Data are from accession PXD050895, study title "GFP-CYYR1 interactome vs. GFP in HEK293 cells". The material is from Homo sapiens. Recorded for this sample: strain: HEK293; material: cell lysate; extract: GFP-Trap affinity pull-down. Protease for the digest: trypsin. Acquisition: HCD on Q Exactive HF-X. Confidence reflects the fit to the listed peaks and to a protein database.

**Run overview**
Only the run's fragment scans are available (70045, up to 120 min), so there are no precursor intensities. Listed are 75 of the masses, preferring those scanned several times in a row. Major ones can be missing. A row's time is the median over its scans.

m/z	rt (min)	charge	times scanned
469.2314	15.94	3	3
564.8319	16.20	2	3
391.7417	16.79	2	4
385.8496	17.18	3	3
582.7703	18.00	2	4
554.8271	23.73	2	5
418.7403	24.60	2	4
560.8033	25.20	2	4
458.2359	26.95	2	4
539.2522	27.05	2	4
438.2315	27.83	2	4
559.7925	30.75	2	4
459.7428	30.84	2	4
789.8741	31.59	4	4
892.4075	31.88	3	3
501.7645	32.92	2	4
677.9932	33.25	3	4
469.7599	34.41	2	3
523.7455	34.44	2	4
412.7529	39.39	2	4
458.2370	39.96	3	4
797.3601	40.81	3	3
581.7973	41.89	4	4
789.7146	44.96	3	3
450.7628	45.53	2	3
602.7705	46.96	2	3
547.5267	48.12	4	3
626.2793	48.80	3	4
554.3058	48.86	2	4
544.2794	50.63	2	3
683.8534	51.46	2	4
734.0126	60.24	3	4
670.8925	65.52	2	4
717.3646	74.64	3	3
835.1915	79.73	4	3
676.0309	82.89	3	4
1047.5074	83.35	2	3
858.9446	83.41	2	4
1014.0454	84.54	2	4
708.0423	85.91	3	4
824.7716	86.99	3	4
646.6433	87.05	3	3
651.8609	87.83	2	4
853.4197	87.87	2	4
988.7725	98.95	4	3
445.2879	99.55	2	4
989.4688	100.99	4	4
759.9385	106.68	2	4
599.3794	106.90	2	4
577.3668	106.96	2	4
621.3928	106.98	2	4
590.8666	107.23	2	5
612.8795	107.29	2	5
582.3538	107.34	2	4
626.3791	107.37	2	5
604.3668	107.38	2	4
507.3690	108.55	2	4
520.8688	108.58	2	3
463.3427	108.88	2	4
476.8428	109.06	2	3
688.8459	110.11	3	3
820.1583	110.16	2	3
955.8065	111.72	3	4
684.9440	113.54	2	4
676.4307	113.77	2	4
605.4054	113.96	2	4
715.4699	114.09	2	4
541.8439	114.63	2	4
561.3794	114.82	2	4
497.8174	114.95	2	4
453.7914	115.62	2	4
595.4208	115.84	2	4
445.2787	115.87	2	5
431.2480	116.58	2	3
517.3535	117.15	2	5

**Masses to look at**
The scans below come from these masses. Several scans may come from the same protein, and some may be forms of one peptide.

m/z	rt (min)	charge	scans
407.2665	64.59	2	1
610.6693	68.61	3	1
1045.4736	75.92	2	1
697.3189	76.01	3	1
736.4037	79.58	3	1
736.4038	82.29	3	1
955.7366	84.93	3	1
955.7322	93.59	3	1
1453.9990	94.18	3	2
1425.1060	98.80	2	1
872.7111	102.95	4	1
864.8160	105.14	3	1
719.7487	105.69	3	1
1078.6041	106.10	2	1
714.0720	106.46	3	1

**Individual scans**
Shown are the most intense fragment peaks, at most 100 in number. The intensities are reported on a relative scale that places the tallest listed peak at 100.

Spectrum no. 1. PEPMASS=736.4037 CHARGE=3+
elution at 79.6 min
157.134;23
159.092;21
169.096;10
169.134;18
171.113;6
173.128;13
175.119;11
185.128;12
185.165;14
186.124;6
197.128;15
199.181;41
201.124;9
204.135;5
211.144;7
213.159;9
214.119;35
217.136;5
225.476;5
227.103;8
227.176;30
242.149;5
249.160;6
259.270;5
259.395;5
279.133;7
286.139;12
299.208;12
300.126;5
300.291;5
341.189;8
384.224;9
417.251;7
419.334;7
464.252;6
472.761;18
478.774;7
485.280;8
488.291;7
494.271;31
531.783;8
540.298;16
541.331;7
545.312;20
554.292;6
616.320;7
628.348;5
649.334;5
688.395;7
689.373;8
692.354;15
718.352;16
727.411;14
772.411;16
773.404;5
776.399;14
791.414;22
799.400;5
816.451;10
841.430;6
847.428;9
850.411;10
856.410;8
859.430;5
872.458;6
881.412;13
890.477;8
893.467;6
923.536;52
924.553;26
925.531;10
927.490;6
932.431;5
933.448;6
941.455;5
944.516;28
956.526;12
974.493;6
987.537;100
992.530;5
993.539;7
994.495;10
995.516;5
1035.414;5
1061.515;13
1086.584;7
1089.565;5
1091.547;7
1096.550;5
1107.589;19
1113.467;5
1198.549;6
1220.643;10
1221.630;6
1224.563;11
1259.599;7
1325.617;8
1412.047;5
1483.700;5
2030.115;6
Candidate peptides:
- ILGKEFQQYLPVVM[+15.9949]GPLMK (prob. 0.99)
Fragment ions: 199.181 -> a2, 227.176 -> b2, 299.208 -> internal LGK, 464.252 -> b8-NH3^2, 472.761 -> b8^2, 488.291 -> y4, 494.271 -> y9^2, 541.331 -> b5, 545.312 -> y5, 554.292 -> b9^2, 628.348 -> y6-CH4SO, 688.395 -> b6, 692.354 -> y6, 727.411 -> y7-CH4SO, 791.414 -> y7, 816.451 -> b7, 890.477 -> y8, 923.536 -> y9-CH4SO, 927.490 -> b8-NH3, 944.516 -> b8, 956.526 -> b17-H2O^2, 987.537 -> y9, 1089.565 -> b9-H2O, 1107.589 -> b9, 2030.115 -> y18-CH4SO

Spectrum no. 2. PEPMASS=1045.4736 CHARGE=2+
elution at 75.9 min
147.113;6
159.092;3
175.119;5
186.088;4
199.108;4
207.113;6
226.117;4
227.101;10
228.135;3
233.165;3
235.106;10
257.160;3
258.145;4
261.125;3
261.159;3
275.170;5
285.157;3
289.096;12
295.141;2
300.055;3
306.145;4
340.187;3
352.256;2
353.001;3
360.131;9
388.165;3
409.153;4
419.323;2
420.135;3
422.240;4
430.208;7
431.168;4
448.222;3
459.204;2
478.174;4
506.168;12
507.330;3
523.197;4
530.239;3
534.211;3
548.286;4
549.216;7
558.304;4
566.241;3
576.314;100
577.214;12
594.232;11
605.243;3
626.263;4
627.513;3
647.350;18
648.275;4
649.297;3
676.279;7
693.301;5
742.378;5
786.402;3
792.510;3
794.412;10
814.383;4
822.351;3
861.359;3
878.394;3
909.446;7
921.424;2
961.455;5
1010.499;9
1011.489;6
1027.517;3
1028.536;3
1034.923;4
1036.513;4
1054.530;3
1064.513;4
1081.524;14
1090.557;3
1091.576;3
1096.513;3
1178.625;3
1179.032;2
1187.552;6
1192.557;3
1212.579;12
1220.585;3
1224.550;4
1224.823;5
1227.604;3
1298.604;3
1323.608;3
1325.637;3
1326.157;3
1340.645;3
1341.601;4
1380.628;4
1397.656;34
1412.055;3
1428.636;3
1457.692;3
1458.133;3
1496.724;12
Candidate peptides:
- YAACNAVGQMATDFAPGFQK (prob. 0.99)
Fragment ions: 147.113 -> y1, 186.088 -> internal NA, 207.113 -> a2, 226.117 -> internal APG, 228.135 -> internal AVG, 235.106 -> b2, 257.160 -> y2-H2O, 258.145 -> y2-NH3, 275.170 -> y2, 285.157 -> internal NAV, 289.096 -> internal ACN, 306.145 -> b3, 360.131 -> internal AACN, 388.165 -> internal CNAV, 409.153 -> b4, 422.240 -> y3, 430.208 -> internal PGFQ, 506.168 -> b5-NH3, 523.197 -> b5, 566.241 -> a6, 576.314 -> y5, 577.214 -> b6-NH3, 594.232 -> b6, 647.350 -> y6, 676.279 -> b7-NH3, 693.301 -> b7, 794.412 -> y7, 861.359 -> b9-NH3, 878.394 -> b9, 909.446 -> y8, 1010.499 -> y9, 1064.513 -> y10-NH3, 1081.524 -> y10, 1212.579 -> y11, 1323.608 -> y12-NH3, 1340.645 -> y12, 1380.628 -> y13-NH3, 1397.656 -> y13, 1496.724 -> y14

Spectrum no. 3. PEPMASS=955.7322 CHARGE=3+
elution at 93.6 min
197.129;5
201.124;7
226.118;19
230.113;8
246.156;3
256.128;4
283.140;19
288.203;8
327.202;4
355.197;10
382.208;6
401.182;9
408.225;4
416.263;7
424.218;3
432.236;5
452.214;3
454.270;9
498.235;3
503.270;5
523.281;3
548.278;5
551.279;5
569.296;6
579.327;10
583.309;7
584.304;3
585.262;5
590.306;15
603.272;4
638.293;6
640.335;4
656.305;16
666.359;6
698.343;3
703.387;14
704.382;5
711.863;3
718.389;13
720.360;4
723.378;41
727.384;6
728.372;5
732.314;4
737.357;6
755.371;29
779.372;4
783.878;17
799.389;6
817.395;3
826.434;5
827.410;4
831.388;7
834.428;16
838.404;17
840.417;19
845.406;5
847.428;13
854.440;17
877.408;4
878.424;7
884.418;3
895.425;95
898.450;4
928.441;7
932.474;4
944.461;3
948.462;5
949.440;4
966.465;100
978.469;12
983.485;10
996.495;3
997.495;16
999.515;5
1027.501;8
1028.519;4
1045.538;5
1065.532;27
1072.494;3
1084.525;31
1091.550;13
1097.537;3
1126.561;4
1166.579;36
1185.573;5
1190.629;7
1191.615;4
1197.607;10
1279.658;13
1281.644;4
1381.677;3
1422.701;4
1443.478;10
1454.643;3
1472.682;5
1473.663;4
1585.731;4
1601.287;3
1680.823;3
Candidate peptides:
- TQTDFNDM[+15.9949]EDDDPQISYMISAWAR (prob. 0.90)
Fragment ions: 230.113 -> b2, 246.156 -> y2, 432.236 -> y3, 503.270 -> y4, 590.306 -> y5, 703.387 -> y6, 711.863 -> y12^2, 817.395 -> y7-NH3, 834.428 -> y7, 997.495 -> y8, 1084.525 -> y9, 1197.607 -> y10, 1422.701 -> y12, 1443.478 -> b12

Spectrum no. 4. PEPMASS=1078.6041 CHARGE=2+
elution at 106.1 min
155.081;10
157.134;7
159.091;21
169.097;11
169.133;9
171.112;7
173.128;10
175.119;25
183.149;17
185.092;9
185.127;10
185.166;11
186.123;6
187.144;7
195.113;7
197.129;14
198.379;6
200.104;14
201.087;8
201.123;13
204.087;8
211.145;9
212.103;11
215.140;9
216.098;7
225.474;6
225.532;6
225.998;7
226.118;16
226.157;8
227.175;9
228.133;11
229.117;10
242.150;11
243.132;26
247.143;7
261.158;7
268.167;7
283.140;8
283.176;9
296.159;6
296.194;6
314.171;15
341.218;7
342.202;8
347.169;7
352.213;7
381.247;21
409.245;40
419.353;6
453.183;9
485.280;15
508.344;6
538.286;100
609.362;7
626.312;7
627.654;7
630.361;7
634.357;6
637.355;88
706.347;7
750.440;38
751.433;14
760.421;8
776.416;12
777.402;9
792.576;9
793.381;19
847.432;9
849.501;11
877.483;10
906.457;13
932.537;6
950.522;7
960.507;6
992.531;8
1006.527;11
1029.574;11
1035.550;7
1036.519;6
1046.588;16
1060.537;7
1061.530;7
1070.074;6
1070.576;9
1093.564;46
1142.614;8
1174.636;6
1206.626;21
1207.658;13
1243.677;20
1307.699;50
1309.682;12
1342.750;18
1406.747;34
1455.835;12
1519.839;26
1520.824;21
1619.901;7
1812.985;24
Candidate peptides:
- [-17.0265]-QLALEVIVTLSETAAAM[+15.9949]LRK (prob. 0.90)
Fragment ions: 197.129 -> a2, 268.167 -> a3, 296.159 -> b3, 314.171 -> internal ALE, 342.202 -> internal LEV, 381.247 -> a4, 409.245 -> b4, 538.286 -> b5, 609.362 -> a6, 634.357 -> y5, 637.355 -> b6, 750.440 -> b7, 751.433 -> y14-H2O^2, 760.421 -> y14^2, 849.501 -> b8, 877.483 -> y8, 932.537 -> b9-H2O, 1006.527 -> y9, 1046.588 -> b10-NH3, 1070.074 -> precursor-NH3^2, 1070.576 -> precursor-NH3^2+i, 1093.564 -> y10, 1206.626 -> y11, 1307.699 -> y12, 1406.747 -> y13, 1519.839 -> y14

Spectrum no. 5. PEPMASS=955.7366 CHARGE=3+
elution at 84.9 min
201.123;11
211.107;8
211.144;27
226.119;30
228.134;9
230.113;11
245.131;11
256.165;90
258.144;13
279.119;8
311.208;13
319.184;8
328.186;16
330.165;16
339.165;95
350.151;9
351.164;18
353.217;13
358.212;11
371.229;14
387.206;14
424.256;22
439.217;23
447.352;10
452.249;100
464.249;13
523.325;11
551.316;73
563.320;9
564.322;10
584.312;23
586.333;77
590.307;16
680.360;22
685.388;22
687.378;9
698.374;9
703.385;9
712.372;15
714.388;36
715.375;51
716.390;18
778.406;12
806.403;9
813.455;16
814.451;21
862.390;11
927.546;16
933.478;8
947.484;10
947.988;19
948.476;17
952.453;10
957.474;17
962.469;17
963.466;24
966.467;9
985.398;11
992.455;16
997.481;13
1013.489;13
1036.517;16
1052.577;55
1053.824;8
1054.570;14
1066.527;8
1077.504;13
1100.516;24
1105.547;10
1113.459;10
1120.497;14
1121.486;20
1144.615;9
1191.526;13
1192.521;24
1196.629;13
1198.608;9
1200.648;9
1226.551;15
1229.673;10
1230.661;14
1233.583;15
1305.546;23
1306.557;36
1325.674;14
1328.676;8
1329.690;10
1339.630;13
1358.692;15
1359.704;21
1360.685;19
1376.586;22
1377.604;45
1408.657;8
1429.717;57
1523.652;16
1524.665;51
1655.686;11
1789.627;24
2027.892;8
Same precursor as scan 3, but 9 min earlier. A modification may sit on another residue here, which would move the fragments between the two sites. Recurring here: scan 3's b2, y5 and y6.
Candidate peptides:
- TQTDFNDMEDDDPQISYM[+15.9949]ISAWAR (prob. 0.55)
- anything else (prob. 0.45)
Fragment ions: 230.113 -> b2, 590.307 -> y5, 685.388 -> y6-H2O, 703.385 -> y6, 1013.489 -> y8, 1036.517 -> y9-CH4SO, 1100.516 -> y9

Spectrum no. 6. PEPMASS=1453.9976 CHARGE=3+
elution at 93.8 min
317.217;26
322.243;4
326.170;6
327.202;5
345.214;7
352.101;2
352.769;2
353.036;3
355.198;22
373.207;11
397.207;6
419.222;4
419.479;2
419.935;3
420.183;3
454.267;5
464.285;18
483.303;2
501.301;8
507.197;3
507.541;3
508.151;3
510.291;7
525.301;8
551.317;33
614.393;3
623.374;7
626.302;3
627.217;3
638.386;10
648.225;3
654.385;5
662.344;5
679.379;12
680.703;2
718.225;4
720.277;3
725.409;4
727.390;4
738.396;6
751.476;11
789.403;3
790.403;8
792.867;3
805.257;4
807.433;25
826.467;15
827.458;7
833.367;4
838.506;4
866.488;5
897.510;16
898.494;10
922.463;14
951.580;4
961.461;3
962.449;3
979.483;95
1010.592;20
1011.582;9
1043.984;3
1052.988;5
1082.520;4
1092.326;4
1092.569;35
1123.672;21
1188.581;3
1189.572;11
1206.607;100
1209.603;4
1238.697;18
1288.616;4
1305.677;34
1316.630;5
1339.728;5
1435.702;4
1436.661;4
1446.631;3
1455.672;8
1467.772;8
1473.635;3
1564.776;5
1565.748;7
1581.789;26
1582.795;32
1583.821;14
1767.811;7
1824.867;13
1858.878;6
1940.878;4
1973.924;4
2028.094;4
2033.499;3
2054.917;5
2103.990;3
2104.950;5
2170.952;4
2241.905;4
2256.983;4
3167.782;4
Candidate peptides:
- TASIKPEVALLDTQDM[+15.9949]ENMSDDDGWEFVNLGDQQSFGIK (prob. 0.80)
- TASIKPEVALLDTQDMENM[+15.9949]SDDDGWEFVNLGDQQSFGIK (prob. 0.15)
Fragment ions for the first candidate: 317.217 -> y3, 326.170 -> internal PEV, 327.202 -> internal VNL, 345.214 -> a4, 355.198 -> b4-H2O, 373.207 -> b4, 397.207 -> internal PEVA, 454.267 -> internal KPEV, 464.285 -> y4, 501.301 -> b5, 510.291 -> internal PEVAL, 551.317 -> y5, 623.374 -> internal PEVALL, 662.344 -> y6-NH3, 679.379 -> y6, 725.409 -> b14-H2O^2, 727.390 -> b7, 790.403 -> y7-NH3, 807.433 -> y7, 826.467 -> b8, 897.510 -> b9, 922.463 -> y8, 961.461 -> y9-H2O, 962.449 -> y9-NH3, 979.483 -> y9, 1010.592 -> b10, 1043.984 -> b19-NH3^2, 1092.569 -> y10, 1123.672 -> b11, 1188.581 -> y11-H2O, 1189.572 -> y11-NH3, 1206.607 -> y11, 1238.697 -> b12, 1305.677 -> y12, 1339.728 -> b13, 1435.702 -> y13-NH3, 1564.776 -> y14-NH3, 1581.789 -> y14, 1582.795 -> y14+i, 1824.867 -> y16, 1858.878 -> b17, 2054.917 -> y18, 2103.990 -> b19, 2256.983 -> y20

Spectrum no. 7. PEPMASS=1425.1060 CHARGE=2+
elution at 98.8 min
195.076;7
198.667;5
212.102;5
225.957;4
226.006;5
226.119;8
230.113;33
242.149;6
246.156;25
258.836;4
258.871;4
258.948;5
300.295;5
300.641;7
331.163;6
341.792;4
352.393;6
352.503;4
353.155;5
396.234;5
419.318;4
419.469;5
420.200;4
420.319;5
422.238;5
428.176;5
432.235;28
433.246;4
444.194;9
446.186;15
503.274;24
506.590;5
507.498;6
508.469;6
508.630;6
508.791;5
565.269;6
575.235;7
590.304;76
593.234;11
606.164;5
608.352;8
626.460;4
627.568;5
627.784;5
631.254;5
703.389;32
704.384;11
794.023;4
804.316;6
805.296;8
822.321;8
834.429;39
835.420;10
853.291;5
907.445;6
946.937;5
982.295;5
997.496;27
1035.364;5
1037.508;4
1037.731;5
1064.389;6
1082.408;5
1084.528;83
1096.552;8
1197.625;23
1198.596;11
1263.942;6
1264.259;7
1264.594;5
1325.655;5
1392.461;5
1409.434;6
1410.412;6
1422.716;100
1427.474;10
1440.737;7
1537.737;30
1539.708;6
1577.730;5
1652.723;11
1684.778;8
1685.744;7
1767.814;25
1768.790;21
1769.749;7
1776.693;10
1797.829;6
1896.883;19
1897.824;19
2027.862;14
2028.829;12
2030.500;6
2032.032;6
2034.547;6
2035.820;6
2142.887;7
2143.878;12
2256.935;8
Against scan 3, the neutral mass is about 15.98 Da lighter. The peaks in common include scan 3's y4, y5, y6, y7, y8, y9, y10 and y12. Shifted by that mass: that scan's b12 to 1427.474.
Candidate peptides:
- TQTDFNDMEDDDPQISYMISAWAR (prob. 0.99)
Fragment ions: 212.102 -> b2-H2O, 226.119 -> internal PQ, 230.113 -> b2, 242.149 -> internal QI, 246.156 -> y2, 331.163 -> b3, 428.176 -> b4-H2O, 432.235 -> y3, 446.186 -> b4, 503.274 -> y4, 575.235 -> b5-H2O, 590.304 -> y5, 703.389 -> y6, 804.316 -> b7-H2O, 805.296 -> b7-NH3, 822.321 -> b7, 834.429 -> y7, 997.496 -> y8, 1064.389 -> b9-H2O, 1082.408 -> b9, 1084.528 -> y9, 1197.625 -> y10, 1325.655 -> y11, 1422.716 -> y12, 1427.474 -> b12, 1537.737 -> y13, 1767.814 -> y15, 2027.862 -> y17, 2142.887 -> y18, 2143.878 -> y18+i, 2256.935 -> y19

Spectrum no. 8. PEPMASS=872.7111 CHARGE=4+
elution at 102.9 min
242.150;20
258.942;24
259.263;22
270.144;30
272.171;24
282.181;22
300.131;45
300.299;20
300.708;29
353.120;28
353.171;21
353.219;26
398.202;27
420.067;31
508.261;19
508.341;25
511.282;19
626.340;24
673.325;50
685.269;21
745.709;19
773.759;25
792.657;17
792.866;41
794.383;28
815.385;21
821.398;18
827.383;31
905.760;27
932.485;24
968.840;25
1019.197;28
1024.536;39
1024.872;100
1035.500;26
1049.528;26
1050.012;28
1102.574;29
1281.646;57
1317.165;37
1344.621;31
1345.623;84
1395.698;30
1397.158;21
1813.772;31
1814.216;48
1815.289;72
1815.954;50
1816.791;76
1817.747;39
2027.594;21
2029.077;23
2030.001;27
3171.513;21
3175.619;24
Candidate peptides: not identified

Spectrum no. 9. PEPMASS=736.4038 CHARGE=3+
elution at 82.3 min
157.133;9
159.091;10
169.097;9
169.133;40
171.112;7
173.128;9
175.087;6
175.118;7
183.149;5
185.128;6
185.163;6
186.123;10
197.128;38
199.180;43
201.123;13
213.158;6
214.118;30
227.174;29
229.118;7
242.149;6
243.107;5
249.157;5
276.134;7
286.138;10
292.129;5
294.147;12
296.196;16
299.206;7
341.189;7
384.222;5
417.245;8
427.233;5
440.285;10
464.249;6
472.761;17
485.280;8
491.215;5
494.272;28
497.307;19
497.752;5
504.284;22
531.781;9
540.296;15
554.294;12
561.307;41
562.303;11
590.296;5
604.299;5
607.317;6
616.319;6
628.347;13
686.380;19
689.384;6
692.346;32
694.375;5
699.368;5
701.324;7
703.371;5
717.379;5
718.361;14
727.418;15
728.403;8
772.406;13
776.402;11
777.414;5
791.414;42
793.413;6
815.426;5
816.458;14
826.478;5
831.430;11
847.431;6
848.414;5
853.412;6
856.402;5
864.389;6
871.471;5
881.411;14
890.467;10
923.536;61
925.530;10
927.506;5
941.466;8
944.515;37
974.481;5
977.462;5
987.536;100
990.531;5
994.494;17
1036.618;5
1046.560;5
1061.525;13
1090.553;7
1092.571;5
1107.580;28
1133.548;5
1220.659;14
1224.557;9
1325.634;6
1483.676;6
The same precursor as scan 1, but 3 min later. A modification may sit on another residue here, which would move the fragments between the two sites. Shared peaks include scan 1's b8, b8^2, b9, b9^2, y6, y7, y9 and y9^2.
Candidate peptides:
- ILGKEFQQYLPVVMGPLM[+15.9949]K (prob. 0.99)
Fragment ions: 199.180 -> a2, 227.174 -> b2, 276.134 -> y2-H2O, 294.147 -> y2, 296.196 -> internal PVV, 299.206 -> internal LGK, 427.233 -> internal PVVM, 440.285 -> y4-CH4SO, 464.249 -> b8-NH3^2, 472.761 -> b8^2, 494.272 -> y9^2, 497.307 -> y5-CH4SO, 504.284 -> y4, 554.294 -> b9^2, 561.307 -> y5, 628.347 -> y6-CH4SO, 692.346 -> y6, 727.418 -> y7-CH4SO, 791.414 -> y7, 815.426 -> b14-NH3^2, 816.458 -> b7, 826.478 -> y8-CH4SO, 923.536 -> y9-CH4SO, 944.515 -> b8, 987.536 -> y9, 1036.618 -> y10-CH4SO, 1090.553 -> b9-NH3, 1107.580 -> b9, 1220.659 -> b10

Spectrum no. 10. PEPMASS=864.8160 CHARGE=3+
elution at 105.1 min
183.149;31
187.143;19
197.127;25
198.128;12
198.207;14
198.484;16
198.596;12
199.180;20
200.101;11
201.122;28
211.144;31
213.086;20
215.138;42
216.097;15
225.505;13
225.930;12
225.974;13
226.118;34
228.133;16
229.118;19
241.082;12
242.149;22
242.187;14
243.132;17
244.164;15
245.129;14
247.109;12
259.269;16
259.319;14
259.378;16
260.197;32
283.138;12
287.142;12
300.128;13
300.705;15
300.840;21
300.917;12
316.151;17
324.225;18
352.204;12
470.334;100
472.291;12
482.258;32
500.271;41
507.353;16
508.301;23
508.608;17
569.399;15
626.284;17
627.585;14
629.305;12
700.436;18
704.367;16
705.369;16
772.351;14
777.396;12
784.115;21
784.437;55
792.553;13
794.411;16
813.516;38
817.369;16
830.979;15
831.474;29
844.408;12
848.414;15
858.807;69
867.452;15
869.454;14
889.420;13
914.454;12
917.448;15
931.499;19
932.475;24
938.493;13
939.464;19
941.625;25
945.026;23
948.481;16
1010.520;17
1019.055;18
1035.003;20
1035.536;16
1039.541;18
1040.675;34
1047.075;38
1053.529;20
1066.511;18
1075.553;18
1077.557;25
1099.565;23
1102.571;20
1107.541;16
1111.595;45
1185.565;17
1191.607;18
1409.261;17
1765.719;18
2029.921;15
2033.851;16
Candidate peptides:
- ELKEGFVEYTEQVVKLMVPLLK (prob. 0.99)
Fragment ions: 187.143 -> y3^2, 215.138 -> a2, 242.187 -> y2-H2O, 243.132 -> b2, 260.197 -> y2, 324.225 -> internal PLL, 470.334 -> y4, 472.291 -> internal VKLM, 482.258 -> b4-H2O, 500.271 -> b4, 569.399 -> y5, 700.436 -> y6, 704.367 -> b6, 813.516 -> y7, 830.979 -> y14^2, 831.474 -> y14^2+i, 858.807 -> precursor-H2O^3, 914.454 -> b8-H2O, 932.475 -> b8, 938.493 -> b16-NH3^2, 941.625 -> y8, 945.026 -> y16^2, 1040.675 -> y9, 1047.075 -> y18^2, 1053.529 -> b18-NH3^2, 1111.595 -> y19^2

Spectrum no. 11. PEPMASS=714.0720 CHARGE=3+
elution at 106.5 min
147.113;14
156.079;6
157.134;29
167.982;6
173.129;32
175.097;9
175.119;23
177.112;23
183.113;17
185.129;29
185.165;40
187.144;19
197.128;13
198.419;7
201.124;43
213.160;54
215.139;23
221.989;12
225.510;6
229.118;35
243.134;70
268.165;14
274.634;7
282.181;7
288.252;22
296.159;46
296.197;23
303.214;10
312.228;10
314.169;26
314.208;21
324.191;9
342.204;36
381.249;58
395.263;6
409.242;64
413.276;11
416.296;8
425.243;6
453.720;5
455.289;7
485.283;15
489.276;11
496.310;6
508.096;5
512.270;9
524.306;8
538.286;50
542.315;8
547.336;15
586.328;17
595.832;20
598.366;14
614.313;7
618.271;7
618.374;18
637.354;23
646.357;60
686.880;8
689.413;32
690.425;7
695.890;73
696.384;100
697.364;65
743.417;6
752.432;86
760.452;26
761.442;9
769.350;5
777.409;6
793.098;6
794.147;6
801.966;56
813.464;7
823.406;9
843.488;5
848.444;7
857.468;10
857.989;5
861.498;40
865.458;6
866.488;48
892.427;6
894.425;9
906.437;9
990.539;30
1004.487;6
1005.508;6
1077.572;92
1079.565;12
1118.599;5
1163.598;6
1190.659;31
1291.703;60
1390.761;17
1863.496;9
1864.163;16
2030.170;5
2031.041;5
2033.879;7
Against scan 4, this peptide measures about 16.00 Da lighter. Shared peaks include that scan's b3, b4, b5 and b6. Moved by the same mass: scan 4's y8 to 861.498, y9 to 990.539, y10 to 1077.572, y12 to 1291.703, y13 to 1390.761.
Candidate peptides:
- [-17.0265]-QLALEVIVTLSETAAAMLRK (prob. 0.99)
Fragment ions: 147.113 -> y1, 157.134 -> internal LA-CO, 173.129 -> internal VT-CO, 183.113 -> internal VT-H2O, 185.129 -> internal LA, 185.165 -> internal VI-CO, 187.144 -> internal TL-CO, 197.128 -> a2, 201.124 -> internal VT, 213.160 -> internal VI, 215.139 -> internal TL, 229.118 -> internal EV, 243.134 -> internal LE, 268.165 -> a3, 296.159 -> b3, 296.197 -> internal IVT-H2O, 303.214 -> y2, 312.228 -> internal VIV, 314.169 -> internal ALE, 314.208 -> internal IVT, 324.191 -> internal LEV-H2O, 342.204 -> internal LEV, 381.249 -> a4, 409.242 -> b4, 413.276 -> internal VIVT, 416.296 -> y3, 455.289 -> internal LEVI, 538.286 -> b5, 547.336 -> y4, 595.832 -> y11^2, 618.374 -> y5, 637.354 -> b6, 646.357 -> y12^2, 686.880 -> y13-H2O^2, 689.413 -> y6, 695.890 -> y13^2, 743.417 -> y7-NH3, 752.432 -> y14^2, 760.452 -> y7, 801.966 -> y15^2, 843.488 -> y8-H2O, 861.498 -> y8, 866.488 -> y16^2, 990.539 -> y9, 1077.572 -> y10, 1190.659 -> y11, 1291.703 -> y12, 1390.761 -> y13

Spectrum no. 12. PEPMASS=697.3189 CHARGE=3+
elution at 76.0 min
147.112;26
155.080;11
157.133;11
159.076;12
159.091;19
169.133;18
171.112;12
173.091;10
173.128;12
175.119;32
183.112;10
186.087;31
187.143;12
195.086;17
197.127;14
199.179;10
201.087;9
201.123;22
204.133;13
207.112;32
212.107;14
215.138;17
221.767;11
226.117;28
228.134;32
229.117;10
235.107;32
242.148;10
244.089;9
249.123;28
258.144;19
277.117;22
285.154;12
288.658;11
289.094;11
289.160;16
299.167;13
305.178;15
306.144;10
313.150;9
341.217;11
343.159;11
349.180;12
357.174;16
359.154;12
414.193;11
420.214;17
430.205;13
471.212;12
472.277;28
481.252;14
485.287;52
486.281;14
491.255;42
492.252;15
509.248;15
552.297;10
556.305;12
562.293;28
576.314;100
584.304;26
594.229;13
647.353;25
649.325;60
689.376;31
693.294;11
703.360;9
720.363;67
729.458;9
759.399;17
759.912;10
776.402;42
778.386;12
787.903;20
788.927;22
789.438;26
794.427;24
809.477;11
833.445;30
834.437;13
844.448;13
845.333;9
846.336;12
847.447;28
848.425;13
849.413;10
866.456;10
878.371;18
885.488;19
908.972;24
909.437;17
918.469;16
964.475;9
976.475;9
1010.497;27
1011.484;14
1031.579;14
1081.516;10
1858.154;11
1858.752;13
Same neutral mass as scan 2, at another charge and at about the same time. Shared peaks include scan 2's b7, y1, y5, y6, y7, y8, y9 and y10.
Candidate peptides:
- YAACNAVGQMATDFAPGFQK (prob. 0.99)
Fragment ions: 147.112 -> y1, 207.112 -> a2, 235.107 -> b2, 258.144 -> y2-NH3, 288.658 -> y5^2, 306.144 -> b3, 576.314 -> y5, 594.229 -> b6, 647.353 -> y6, 693.294 -> b7, 794.427 -> y7, 878.371 -> b9, 909.437 -> y8, 1010.497 -> y9, 1081.516 -> y10

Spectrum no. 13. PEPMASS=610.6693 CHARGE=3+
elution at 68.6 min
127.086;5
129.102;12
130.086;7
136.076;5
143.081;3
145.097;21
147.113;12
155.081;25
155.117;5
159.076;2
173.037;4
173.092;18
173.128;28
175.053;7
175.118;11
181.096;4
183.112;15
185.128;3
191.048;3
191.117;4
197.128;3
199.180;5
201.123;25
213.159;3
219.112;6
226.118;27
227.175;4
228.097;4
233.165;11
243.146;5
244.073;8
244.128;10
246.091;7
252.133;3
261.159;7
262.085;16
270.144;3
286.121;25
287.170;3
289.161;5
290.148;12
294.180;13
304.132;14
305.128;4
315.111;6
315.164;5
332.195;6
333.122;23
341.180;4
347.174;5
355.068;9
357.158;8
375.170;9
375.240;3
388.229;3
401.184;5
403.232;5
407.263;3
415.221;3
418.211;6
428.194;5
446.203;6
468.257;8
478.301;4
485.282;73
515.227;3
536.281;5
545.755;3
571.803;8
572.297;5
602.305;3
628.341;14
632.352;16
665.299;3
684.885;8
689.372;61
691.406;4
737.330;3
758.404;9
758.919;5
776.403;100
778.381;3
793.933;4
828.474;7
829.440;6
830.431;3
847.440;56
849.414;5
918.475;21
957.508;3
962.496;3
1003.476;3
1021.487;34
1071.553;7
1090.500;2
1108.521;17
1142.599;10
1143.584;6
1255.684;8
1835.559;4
Candidate peptides:
- ATAAFILANEHNVALFK (prob. 0.99)
Fragment ions: 129.102 -> y1-H2O, 130.086 -> y1-NH3, 145.097 -> a2, 147.113 -> y1, 155.081 -> b2-H2O, 173.092 -> b2, 226.118 -> b3-H2O, 244.128 -> b3, 287.170 -> a4, 290.148 -> internal AAF, 294.180 -> y2, 315.164 -> b4, 332.195 -> internal AFI, 403.232 -> internal AAFI, 407.263 -> y3, 478.301 -> y4, 536.281 -> y9^2, 571.803 -> y10^2, 628.341 -> y11^2, 684.885 -> y12^2, 691.406 -> y6, 793.933 -> y14^2, 828.474 -> y7, 957.508 -> y8, 1071.553 -> y9, 1142.599 -> y10, 1255.684 -> y11

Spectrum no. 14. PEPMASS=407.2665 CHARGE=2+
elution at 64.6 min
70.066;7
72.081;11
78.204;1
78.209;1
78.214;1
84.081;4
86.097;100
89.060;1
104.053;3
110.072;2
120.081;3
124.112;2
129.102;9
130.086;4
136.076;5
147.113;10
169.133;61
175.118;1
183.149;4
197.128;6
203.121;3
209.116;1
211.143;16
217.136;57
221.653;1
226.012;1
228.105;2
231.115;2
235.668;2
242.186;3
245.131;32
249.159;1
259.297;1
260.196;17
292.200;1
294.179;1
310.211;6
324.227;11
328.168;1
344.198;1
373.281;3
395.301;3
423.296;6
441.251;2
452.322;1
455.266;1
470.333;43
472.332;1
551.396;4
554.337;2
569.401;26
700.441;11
Compared with scan 10, this peptide measures about 1778.91 Da lighter. Recurring here: that scan's y2, y4, y5 and y6.
Candidate peptides:
- LMVPLLK (prob. 0.99)
Fragment ions: 70.066 -> P immonium, 72.081 -> V immonium, 84.081 -> K-NH3 immonium, 86.097 -> L/I immonium, 104.053 -> M immonium, 129.102 -> y1-H2O, 130.086 -> y1-NH3, 147.113 -> y1, 169.133 -> internal VP-CO, 183.149 -> internal PL-CO, 197.128 -> internal VP, 203.121 -> internal MV-CO, 211.143 -> internal PL, 217.136 -> a2, 231.115 -> internal MV, 235.668 -> y4^2, 242.186 -> y2-H2O, 245.131 -> b2, 260.196 -> y2, 310.211 -> internal VPL, 324.227 -> internal PLL, 328.168 -> internal MVP, 344.198 -> b3, 373.281 -> y3, 423.296 -> internal VPLL, 441.251 -> b4, 452.322 -> y4-H2O, 470.333 -> y4, 554.337 -> b5, 569.401 -> y5, 700.441 -> y6

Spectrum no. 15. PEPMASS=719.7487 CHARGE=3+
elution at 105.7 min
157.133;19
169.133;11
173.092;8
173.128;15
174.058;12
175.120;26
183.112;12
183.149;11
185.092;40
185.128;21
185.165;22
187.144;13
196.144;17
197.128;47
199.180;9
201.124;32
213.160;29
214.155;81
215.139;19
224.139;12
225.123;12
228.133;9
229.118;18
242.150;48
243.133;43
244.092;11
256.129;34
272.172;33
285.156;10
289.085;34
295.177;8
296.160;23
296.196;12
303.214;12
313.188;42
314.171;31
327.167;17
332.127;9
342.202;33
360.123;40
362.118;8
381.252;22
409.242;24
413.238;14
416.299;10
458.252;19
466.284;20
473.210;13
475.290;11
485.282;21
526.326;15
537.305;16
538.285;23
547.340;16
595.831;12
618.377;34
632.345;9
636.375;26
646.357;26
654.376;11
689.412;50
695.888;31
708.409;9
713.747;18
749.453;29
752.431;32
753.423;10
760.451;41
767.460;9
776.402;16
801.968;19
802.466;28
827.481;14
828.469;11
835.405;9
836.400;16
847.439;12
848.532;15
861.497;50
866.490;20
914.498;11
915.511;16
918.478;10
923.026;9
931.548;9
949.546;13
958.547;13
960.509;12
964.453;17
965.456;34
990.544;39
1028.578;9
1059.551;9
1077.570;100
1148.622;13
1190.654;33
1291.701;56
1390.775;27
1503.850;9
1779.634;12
Relative to scan 11, this peptide measures about 17.03 Da heavier. Shared peaks include scan 11's y11^2, y12, y12^2, y13, y13^2, y14^2, y15^2 and y16^2. Shifted by that mass: that scan's b3 to 313.188, b6 to 654.376.
Candidate peptides:
- QLALEVIVTLSETAAAMLRK (prob. 0.99)
Fragment ions: 157.133 -> internal LA-CO, 173.092 -> internal TA, 173.128 -> internal VT-CO, 183.112 -> internal VT-H2O, 185.128 -> internal LA, 185.165 -> internal VI-CO, 187.144 -> internal TL-CO, 197.128 -> internal TL-H2O, 201.124 -> internal VT, 213.160 -> internal VI, 214.155 -> a2, 215.139 -> internal TL, 224.139 -> b2-H2O, 225.123 -> b2-NH3, 229.118 -> internal EV, 242.150 -> b2, 243.133 -> internal LE, 295.177 -> b3-H2O, 296.160 -> b3-NH3, 303.214 -> y2, 313.188 -> b3, 314.171 -> internal ALE, 342.202 -> internal LEV, 409.242 -> b4-NH3, 413.238 -> internal ALEV, 416.299 -> y3, 537.305 -> b5-H2O, 538.285 -> b5-NH3, 547.340 -> y4, 595.831 -> y11^2, 618.377 -> y5, 636.375 -> b6-H2O, 646.357 -> y12^2, 654.376 -> b6, 689.412 -> y6, 695.888 -> y13^2, 713.747 -> precursor-H2O^3, 749.453 -> b7-H2O, 752.431 -> y14^2, 760.451 -> y7, 767.460 -> b7, 801.968 -> y15^2, 802.466 -> y15^2+i, 848.532 -> b8-H2O, 861.497 -> y8, 866.490 -> y16^2, 923.026 -> y17^2, 949.546 -> y18-H2O^2, 958.547 -> y18^2, 990.544 -> y9, 1059.551 -> y10-H2O, 1077.570 -> y10, 1190.654 -> y11, 1291.701 -> y12, 1390.775 -> y13, 1503.850 -> y14

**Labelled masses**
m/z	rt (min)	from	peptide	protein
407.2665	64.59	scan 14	LMVPLLK	IPO5 (or a close relative)
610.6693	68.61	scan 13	ATAAFILANEHNVALFK	IPO5
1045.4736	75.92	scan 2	YAACNAVGQMATDFAPGFQK	IPO5
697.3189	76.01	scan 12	YAACNAVGQMATDFAPGFQK	IPO5
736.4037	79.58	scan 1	ILGKEFQQYLPVVM[+15.9949]GPLMK	IPO5
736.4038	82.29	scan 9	ILGKEFQQYLPVVMGPLM[+15.9949]K	IPO5
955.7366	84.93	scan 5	TQTDFNDMEDDDPQISYM[+15.9949]ISAWAR (uncertain)	IPO5, if the peptide is right
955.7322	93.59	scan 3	TQTDFNDM[+15.9949]EDDDPQISYMISAWAR	IPO5
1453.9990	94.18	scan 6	TASIKPEVALLDTQDM[+15.9949]ENMSDDDGWEFVNLGDQQSFGIK (site uncertain)	IPO5
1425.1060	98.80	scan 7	TQTDFNDMEDDDPQISYMISAWAR	IPO5
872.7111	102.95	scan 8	unknown	-
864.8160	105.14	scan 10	ELKEGFVEYTEQVVKLMVPLLK	IPO5
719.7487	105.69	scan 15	QLALEVIVTLSETAAAMLRK	IPO5
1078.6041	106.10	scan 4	[-17.0265]-QLALEVIVTLSETAAAM[+15.9949]LRK	IPO5
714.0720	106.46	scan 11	[-17.0265]-QLALEVIVTLSETAAAMLRK	IPO5

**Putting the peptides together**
- Scans 1, 2, 3, 4, 6, 7, 9, 10, 11, 12, 13, 14 and 15: 8 peptides of Importin-5 (IPO5, O00410). These scans cover residues 196-212, 277-296, 417-436, 587-610, 614-671 and 691-712 of its 1097 residues. 1 of the peptides could also come from a close relative. Scan 5 may belong here too.